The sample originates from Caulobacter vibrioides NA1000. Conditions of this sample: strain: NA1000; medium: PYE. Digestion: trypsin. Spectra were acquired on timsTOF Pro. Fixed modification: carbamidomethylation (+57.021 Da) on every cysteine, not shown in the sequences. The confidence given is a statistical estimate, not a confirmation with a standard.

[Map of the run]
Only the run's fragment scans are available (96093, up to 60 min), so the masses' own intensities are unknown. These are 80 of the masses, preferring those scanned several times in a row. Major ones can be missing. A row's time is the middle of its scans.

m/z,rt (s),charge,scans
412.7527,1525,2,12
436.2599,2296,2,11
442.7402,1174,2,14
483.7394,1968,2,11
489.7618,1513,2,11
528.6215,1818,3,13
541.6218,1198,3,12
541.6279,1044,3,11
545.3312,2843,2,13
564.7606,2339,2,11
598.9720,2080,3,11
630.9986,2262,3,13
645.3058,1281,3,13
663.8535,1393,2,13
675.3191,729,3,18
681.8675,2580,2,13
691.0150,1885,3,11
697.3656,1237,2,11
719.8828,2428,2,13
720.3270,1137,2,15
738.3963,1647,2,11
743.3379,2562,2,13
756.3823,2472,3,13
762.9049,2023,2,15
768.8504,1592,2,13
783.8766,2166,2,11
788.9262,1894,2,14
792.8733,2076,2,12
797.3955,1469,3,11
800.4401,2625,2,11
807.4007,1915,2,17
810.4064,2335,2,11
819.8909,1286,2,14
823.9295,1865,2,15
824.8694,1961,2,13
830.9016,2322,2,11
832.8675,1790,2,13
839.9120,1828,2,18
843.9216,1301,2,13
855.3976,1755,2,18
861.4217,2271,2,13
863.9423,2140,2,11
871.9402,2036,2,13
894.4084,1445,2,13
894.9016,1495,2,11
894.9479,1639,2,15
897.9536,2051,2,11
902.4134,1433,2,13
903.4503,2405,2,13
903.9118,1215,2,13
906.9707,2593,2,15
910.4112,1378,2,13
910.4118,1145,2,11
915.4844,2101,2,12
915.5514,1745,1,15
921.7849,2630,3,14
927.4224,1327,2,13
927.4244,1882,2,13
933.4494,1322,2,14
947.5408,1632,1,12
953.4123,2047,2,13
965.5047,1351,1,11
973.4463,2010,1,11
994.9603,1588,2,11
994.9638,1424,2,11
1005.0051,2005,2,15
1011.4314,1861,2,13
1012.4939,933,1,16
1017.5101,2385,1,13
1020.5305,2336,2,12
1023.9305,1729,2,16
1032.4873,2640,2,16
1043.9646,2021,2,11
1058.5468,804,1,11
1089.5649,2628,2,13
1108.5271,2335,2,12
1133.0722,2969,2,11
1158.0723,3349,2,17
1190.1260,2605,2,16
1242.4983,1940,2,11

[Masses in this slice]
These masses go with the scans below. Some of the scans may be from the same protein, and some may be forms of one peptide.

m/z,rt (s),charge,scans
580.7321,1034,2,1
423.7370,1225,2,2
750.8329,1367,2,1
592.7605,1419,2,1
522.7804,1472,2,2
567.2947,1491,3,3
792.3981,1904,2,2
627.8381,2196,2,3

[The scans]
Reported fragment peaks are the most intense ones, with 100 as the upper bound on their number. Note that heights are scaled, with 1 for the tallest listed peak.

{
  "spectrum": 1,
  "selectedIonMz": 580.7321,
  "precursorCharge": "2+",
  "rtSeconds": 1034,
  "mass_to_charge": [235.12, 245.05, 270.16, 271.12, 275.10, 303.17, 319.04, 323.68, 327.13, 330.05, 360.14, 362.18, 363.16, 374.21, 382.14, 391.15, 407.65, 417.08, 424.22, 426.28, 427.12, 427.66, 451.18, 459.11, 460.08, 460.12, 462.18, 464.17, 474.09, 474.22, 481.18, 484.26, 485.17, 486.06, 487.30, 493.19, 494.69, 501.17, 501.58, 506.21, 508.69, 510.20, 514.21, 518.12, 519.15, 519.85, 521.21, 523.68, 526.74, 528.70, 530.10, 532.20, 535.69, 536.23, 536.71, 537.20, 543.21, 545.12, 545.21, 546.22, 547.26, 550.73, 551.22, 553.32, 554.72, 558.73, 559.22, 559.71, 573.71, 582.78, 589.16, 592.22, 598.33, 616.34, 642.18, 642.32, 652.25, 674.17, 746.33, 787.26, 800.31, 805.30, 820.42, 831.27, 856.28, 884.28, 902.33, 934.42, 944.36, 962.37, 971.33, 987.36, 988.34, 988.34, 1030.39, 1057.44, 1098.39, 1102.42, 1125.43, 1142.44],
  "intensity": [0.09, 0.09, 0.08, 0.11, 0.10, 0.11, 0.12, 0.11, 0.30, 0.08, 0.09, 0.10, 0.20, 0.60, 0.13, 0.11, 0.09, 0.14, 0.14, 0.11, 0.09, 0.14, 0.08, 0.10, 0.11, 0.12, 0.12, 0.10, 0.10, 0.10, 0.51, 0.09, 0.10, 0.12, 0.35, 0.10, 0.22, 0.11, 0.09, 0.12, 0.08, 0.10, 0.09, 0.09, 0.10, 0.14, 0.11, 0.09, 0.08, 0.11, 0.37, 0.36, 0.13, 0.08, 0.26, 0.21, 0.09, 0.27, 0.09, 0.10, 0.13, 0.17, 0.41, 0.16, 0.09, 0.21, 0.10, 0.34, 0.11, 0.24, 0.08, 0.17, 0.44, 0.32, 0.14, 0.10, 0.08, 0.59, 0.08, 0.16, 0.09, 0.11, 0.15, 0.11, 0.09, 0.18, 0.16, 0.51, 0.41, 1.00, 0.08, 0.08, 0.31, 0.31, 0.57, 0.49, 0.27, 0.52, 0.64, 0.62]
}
Putative IDs: no reliable match

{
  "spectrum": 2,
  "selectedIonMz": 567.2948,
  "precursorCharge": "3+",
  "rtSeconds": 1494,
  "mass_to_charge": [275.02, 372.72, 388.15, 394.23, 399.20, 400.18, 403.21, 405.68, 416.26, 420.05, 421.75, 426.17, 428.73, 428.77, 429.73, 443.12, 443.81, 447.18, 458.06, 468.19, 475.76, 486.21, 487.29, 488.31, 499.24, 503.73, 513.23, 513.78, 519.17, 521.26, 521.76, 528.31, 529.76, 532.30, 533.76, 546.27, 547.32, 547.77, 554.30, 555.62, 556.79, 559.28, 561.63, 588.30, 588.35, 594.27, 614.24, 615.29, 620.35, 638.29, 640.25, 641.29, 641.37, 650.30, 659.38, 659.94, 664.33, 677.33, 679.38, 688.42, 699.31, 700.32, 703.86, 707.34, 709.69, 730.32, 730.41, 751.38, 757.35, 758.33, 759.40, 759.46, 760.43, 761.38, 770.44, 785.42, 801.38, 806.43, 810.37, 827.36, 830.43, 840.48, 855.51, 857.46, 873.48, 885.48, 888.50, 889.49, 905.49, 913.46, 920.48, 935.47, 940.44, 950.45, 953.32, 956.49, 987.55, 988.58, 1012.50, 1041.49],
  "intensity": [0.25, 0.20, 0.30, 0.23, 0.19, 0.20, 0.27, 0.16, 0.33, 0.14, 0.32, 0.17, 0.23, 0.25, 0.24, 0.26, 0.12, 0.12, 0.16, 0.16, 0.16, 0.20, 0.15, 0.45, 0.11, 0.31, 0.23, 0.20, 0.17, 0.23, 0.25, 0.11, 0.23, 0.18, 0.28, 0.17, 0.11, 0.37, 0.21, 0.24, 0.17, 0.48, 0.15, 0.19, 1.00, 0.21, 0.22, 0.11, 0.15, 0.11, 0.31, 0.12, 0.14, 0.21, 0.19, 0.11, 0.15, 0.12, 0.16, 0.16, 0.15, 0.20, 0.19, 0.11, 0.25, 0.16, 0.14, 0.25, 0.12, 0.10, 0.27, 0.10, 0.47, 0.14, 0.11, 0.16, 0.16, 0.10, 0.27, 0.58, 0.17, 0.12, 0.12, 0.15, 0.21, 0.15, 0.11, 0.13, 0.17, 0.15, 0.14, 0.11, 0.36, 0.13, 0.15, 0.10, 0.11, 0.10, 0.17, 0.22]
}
Putative IDs:
- SNREPDGALTATAAAVR	0.90
From: Uncharacterized protein (CCNA_01024, A0A0H3C8F9)
Fragment assignments:
| m/z | ion |
|---|---|
| 405.68 | b8-NH3(2+) |
| 416.26 | y4 |
| 487.29 | y5 |
| 521.26 | b10(2+) |
| 547.77 | b11-H2O(2+) |
| 561.63 | parent-NH3(3+) |
| 588.35 | y6 |
| 641.37 | y7-H2O |
| 659.38 | y7 |
| 699.31 | b6 |
| 760.43 | y8 |
| 827.36 | b8 |
| 855.51 | y9-H2O |
| 940.44 | b9 |
| 1041.49 | b10 |

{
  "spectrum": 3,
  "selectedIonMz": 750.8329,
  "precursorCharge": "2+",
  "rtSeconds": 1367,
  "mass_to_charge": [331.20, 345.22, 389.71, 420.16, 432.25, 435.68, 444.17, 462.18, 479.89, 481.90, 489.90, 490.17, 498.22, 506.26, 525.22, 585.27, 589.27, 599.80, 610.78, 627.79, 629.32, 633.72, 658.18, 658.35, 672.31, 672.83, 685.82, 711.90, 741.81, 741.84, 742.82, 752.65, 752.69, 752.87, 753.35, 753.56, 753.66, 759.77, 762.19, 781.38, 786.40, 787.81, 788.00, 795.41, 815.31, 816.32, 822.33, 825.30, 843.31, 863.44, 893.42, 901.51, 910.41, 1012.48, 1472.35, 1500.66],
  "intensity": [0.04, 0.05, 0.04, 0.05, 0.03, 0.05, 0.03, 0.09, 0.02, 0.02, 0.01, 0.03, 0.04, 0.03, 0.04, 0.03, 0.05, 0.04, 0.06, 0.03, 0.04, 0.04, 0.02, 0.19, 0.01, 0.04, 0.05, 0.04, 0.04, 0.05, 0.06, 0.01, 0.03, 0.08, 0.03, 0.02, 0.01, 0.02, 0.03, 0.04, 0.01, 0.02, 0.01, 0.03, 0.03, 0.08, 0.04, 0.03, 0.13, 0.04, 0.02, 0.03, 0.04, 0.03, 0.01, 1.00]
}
Putative IDs:
- MDGWTDHPESVAR	0.90
From: Uncharacterized protein (CCNA_01024, A0A0H3C8F9)
Fragment assignments:
| m/z | ion |
|---|---|
| 345.22 | y3 |
| 490.17 | b4 |
| 627.79 | y11(2+) |
| 658.35 | y6 |
| 795.41 | y7 |
| 815.31 | a7 |
| 825.30 | b7-H2O |
| 843.31 | b7 |

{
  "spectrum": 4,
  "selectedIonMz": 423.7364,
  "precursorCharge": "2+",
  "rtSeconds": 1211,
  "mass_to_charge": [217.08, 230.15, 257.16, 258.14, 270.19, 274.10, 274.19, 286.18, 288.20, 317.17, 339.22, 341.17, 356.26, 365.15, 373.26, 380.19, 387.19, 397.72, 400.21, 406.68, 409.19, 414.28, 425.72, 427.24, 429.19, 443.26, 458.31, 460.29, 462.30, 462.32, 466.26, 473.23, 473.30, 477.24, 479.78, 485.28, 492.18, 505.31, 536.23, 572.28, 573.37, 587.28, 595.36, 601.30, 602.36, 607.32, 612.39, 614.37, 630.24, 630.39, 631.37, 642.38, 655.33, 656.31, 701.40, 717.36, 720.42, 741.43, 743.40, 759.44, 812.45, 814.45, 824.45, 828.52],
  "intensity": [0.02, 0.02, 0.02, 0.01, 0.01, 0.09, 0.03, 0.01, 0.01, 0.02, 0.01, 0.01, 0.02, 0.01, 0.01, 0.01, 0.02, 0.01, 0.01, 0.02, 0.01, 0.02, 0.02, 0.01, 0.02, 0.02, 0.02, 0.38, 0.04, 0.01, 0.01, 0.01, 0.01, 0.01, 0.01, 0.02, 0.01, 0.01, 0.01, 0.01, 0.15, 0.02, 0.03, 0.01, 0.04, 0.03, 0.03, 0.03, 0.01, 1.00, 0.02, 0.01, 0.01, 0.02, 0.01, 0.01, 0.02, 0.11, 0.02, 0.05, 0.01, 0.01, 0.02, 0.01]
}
Putative IDs:
- SEGISVVR	0.99
From: Uncharacterized protein (CCNA_01024, A0A0H3C8F9)
Fragment assignments:
| m/z | ion |
|---|---|
| 257.16 | y2-NH3 |
| 258.14 | GIS internal |
| 274.10 | b3 |
| 274.19 | y2 |
| 286.18 | SVV internal |
| 373.26 | y3 |
| 387.19 | b4 |
| 443.26 | y4-NH3 |
| 460.29 | y4 |
| 573.37 | y5 |
| 612.39 | y6-H2O |
| 630.39 | y6 |
| 741.43 | y7-H2O |
| 759.44 | y7 |

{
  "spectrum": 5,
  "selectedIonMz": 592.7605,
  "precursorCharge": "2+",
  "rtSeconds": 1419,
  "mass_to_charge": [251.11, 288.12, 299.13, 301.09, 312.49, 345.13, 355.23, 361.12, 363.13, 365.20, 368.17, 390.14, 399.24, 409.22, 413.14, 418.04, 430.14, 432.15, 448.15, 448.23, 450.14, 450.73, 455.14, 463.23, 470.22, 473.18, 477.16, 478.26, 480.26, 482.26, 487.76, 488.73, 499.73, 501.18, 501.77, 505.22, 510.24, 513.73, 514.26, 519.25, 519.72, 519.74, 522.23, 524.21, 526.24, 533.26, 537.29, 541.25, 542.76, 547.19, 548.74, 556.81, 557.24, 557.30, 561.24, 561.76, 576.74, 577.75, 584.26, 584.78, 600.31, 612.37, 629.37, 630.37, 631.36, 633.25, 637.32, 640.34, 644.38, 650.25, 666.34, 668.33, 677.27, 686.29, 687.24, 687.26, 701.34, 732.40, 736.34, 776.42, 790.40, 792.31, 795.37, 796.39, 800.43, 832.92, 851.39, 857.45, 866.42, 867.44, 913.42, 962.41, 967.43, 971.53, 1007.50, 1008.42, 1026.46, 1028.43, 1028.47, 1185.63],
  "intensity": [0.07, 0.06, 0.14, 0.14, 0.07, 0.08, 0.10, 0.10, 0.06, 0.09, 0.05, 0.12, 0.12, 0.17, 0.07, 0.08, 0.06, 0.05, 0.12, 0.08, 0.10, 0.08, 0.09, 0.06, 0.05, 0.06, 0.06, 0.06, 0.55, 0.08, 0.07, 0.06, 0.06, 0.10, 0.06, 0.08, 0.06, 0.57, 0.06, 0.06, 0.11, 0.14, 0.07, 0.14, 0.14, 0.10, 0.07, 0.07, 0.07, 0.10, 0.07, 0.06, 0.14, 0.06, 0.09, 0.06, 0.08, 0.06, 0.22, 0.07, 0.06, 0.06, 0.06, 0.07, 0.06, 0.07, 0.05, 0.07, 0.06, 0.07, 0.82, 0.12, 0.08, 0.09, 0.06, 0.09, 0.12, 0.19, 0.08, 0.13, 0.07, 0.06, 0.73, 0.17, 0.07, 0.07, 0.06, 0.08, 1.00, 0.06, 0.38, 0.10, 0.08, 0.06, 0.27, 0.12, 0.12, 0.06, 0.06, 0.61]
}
Putative IDs:
- ASCAEWAYAR	0.99
From: Uncharacterized protein (CCNA_01024, A0A0H3C8F9)
Fragment assignments:
| m/z | ion |
|---|---|
| 301.09 | b3-H2O |
| 361.12 | CAE internal |
| 390.14 | b4 |
| 409.22 | y3 |
| 448.15 | SCAE internal |
| 463.23 | y4-NH3 |
| 480.26 | y4 |
| 501.18 | b5-H2O |
| 513.73 | y8(2+) |
| 547.19 | CAEW internal |
| 557.24 | y9(2+) |
| 666.34 | y5 |
| 687.26 | b6-H2O |
| 795.37 | y6 |
| 866.42 | y7 |
| 1026.46 | y8 |

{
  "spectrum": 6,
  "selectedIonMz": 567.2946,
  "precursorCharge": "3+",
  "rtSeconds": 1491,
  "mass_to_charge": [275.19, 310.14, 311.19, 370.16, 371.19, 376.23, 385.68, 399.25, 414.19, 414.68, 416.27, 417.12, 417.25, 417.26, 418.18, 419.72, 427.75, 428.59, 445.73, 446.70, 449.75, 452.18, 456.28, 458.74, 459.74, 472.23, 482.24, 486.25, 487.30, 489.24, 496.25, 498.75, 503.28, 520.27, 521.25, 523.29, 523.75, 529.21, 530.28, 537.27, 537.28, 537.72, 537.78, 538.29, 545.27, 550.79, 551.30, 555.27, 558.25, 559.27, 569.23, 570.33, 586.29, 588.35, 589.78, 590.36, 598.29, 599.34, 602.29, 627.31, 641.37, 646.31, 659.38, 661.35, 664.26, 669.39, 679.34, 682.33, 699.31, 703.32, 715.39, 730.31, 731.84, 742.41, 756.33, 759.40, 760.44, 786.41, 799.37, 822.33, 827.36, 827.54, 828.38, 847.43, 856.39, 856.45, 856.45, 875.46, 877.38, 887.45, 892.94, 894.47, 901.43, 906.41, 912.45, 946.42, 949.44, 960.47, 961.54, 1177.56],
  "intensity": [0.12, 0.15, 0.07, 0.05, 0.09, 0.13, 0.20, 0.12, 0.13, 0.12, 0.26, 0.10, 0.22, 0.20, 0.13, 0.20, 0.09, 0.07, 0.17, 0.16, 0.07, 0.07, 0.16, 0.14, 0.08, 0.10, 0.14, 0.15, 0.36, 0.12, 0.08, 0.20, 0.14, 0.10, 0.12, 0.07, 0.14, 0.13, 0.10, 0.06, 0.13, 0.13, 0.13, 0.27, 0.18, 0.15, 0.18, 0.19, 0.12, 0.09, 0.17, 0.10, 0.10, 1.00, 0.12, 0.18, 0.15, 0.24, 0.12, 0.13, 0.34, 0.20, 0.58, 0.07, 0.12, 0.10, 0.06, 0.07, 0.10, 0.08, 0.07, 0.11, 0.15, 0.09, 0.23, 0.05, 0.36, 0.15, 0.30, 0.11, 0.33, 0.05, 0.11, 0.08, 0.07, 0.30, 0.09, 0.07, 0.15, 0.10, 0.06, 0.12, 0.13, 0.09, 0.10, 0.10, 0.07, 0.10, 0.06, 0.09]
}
The same precursor as scan 2 and at about the same time. The peaks in common include scan 2's b6, b8, b10(2+), y4, y5, y6, y7 and y8.
Putative IDs:
- SNREPDGALTATAAAVR	0.99
From: Uncharacterized protein (CCNA_01024, A0A0H3C8F9)
Fragment assignments:
| m/z | ion |
|---|---|
| 414.19 | b8(2+) |
| 416.27 | y4 |
| 487.30 | y5 |
| 521.25 | b10(2+) |
| 538.29 | y16(3+) |
| 570.33 | y6-H2O |
| 588.35 | y6 |
| 598.29 | b12-H2O(2+) |
| 641.37 | y7-H2O |
| 659.38 | y7 |
| 699.31 | b6 |
| 756.33 | b7 |
| 760.44 | y8 |
| 799.37 | a8 |
| 827.36 | b8 |

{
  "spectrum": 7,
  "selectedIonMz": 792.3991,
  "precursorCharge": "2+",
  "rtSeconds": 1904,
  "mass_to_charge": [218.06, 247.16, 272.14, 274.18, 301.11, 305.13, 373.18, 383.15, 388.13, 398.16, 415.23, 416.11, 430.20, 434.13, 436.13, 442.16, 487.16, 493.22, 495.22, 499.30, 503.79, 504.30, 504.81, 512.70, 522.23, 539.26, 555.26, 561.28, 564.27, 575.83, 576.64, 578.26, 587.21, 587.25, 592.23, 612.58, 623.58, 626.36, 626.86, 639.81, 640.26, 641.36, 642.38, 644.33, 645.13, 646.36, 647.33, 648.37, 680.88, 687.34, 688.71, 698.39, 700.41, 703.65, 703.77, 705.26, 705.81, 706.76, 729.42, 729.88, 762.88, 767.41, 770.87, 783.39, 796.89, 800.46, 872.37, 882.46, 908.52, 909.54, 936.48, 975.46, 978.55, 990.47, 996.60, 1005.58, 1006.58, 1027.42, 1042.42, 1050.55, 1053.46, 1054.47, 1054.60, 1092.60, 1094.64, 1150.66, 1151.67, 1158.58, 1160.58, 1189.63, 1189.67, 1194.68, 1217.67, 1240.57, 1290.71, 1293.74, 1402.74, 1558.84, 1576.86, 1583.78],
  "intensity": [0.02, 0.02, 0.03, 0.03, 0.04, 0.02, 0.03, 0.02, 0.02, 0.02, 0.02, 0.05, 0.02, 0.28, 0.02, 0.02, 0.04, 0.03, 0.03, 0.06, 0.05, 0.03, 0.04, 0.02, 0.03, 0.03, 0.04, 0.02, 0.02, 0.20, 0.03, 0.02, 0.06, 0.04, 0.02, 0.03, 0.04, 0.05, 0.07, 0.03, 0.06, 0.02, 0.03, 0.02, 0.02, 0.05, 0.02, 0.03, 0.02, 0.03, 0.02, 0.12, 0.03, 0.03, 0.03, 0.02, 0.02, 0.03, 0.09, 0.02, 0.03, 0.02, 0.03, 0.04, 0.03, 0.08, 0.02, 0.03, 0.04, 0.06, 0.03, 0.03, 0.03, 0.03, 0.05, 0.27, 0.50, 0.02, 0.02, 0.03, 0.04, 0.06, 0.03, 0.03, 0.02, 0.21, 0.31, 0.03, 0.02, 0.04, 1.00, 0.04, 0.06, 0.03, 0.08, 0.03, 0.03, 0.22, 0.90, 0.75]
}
Putative IDs:
- CGDTPGPVAGGEVLVR	0.90
From: Uncharacterized protein (CCNA_01024, A0A0H3C8F9)
Fragment assignments:
| m/z | ion |
|---|---|
| 218.06 | b2 |
| 274.18 | y2 |
| 434.13 | b4 |
| 575.83 | y12(2+) |
| 626.36 | y13(2+) |
| 626.86 | y13(2+)+i |
| 729.42 | y7 |
| 783.39 | parent-H2O(2+) |
| 800.46 | y8 |
| 996.60 | y10 |
| 1150.66 | y12 |
| 1583.78 | parent |

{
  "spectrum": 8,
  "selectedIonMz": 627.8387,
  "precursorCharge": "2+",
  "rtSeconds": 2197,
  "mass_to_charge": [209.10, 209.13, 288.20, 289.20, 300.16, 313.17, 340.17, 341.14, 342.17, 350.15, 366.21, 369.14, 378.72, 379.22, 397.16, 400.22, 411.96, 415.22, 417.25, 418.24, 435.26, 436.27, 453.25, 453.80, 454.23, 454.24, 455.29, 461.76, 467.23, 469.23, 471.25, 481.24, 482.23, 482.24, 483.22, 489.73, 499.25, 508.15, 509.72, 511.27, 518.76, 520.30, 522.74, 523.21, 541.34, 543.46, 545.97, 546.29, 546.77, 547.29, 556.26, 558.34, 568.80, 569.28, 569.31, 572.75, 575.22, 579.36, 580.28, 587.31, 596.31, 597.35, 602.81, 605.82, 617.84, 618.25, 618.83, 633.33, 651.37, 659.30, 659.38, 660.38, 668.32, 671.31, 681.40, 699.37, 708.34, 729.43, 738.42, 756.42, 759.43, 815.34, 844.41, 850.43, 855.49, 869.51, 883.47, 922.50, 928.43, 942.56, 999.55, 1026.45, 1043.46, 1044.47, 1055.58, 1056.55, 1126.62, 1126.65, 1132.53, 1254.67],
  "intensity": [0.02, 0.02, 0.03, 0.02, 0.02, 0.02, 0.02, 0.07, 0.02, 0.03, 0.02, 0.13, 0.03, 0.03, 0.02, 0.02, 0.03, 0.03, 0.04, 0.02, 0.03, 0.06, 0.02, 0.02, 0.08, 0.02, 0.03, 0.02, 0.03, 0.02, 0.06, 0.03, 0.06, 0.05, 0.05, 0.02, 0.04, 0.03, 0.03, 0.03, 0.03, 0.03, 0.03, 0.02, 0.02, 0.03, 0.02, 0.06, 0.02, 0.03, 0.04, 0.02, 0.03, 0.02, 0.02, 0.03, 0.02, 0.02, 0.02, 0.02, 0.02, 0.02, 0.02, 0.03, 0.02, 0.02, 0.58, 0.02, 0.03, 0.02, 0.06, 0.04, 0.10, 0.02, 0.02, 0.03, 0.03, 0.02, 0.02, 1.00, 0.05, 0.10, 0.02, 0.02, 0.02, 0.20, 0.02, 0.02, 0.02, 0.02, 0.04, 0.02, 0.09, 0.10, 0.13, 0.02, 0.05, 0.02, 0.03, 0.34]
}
Putative IDs:
- QAGELPLEEIR	0.99
From: Uncharacterized protein (CCNA_01024, A0A0H3C8F9)
Fragment assignments:
| m/z | ion |
|---|---|
| 288.20 | y2 |
| 300.16 | GEL internal |
| 369.14 | b4-NH3 |
| 378.72 | y6(2+) |
| 400.22 | y3-NH3 |
| 417.25 | y3 |
| 435.26 | y7(2+) |
| 469.23 | PLEE internal |
| 481.24 | b5-H2O |
| 482.23 | b5-NH3 |
| 499.25 | b5 |
| 546.29 | y4 |
| 596.31 | b6 |
| 618.83 | parent-H2O(2+) |
| 659.38 | y5 |
| 738.42 | y6-H2O |
| 756.42 | y6 |
| 869.51 | y7 |
| 1055.58 | y9 |
| 1126.62 | y10 |
| 1254.67 | parent |

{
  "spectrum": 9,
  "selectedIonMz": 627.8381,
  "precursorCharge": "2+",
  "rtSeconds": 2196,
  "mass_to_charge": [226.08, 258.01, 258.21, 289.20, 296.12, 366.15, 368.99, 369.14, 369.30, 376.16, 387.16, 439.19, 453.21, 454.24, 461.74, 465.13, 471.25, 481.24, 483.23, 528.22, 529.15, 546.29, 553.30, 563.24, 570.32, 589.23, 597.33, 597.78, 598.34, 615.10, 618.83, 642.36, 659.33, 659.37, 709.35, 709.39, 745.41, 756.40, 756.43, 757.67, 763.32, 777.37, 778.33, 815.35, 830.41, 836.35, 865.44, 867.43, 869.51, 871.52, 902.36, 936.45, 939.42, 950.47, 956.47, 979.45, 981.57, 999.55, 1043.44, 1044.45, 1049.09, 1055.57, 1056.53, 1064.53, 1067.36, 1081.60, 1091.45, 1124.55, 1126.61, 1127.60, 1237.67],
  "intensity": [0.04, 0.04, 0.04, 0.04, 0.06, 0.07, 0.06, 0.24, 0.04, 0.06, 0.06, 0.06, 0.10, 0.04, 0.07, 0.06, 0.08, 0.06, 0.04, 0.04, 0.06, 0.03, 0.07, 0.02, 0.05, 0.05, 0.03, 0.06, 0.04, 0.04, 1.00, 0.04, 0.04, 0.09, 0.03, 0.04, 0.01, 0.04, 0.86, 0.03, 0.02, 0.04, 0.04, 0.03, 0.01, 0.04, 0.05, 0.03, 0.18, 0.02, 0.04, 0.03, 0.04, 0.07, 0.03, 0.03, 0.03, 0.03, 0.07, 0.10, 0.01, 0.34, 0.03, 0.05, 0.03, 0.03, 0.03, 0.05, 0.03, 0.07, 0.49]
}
The same precursor as scan 8 and at about the same time. Recurring here: scan 8's y4, y5, y6, y7, y9 and y10.
Putative IDs:
- QAGELPLEEIR	0.99
From: Uncharacterized protein (CCNA_01024, A0A0H3C8F9)
Fragment assignments:
| m/z | ion |
|---|---|
| 369.14 | b4-NH3 |
| 481.24 | b5-H2O |
| 546.29 | y4 |
| 618.83 | parent-H2O(2+) |
| 659.37 | y5 |
| 709.39 | b7 |
| 756.43 | y6 |
| 869.51 | y7 |
| 1055.57 | y9 |
| 1126.61 | y10 |

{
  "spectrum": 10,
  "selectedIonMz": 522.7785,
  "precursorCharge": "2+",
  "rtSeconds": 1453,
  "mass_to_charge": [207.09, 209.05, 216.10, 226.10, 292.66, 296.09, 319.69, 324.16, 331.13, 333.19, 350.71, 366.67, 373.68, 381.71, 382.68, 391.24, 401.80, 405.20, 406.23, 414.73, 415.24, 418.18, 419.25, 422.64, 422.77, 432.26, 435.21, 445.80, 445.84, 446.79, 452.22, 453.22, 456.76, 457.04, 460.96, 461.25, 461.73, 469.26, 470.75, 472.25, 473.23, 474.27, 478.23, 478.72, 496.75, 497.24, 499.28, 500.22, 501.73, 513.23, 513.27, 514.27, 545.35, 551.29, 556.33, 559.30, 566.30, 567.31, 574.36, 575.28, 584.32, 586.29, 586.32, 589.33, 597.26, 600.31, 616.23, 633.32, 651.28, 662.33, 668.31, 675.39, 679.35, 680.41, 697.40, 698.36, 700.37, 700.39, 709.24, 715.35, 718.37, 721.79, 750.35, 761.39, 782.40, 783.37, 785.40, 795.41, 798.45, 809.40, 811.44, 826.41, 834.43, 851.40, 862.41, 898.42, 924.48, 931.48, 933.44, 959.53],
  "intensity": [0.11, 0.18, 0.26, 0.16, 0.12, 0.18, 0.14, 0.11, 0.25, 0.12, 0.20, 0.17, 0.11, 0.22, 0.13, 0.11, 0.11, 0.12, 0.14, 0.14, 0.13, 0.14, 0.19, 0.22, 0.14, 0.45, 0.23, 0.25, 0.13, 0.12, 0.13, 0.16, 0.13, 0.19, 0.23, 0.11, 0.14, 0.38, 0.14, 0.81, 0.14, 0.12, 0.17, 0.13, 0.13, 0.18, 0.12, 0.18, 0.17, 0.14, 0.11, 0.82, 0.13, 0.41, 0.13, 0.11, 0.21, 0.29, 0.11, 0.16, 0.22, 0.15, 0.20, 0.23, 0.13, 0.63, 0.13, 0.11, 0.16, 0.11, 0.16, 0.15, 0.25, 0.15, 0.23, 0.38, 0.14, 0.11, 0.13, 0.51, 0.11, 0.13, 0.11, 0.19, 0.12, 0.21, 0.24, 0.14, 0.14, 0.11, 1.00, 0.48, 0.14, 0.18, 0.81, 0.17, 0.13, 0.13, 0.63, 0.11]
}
Putative IDs: no peptide assigned

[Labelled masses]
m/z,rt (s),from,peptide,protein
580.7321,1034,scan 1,no label,-
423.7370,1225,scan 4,SEGISVVR,Uncharacterized protein (A0A0H3C8F9)
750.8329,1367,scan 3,MDGWTDHPESVAR,Uncharacterized protein (A0A0H3C8F9)
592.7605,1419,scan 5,ASCAEWAYAR,Uncharacterized protein (A0A0H3C8F9)
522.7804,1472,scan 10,no label,-
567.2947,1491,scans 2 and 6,SNREPDGALTATAAAVR,Uncharacterized protein (A0A0H3C8F9)
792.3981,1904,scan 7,CGDTPGPVAGGEVLVR,Uncharacterized protein (A0A0H3C8F9)
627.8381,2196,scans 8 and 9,QAGELPLEEIR,Uncharacterized protein (A0A0H3C8F9)

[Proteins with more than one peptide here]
- Scans 2, 3, 4, 5, 6, 7, 8 and 9: 6 peptides of Uncharacterized protein (CCNA_01024, A0A0H3C8F9). These scans cover residues 1-29 and 61-106 of its 164 residues.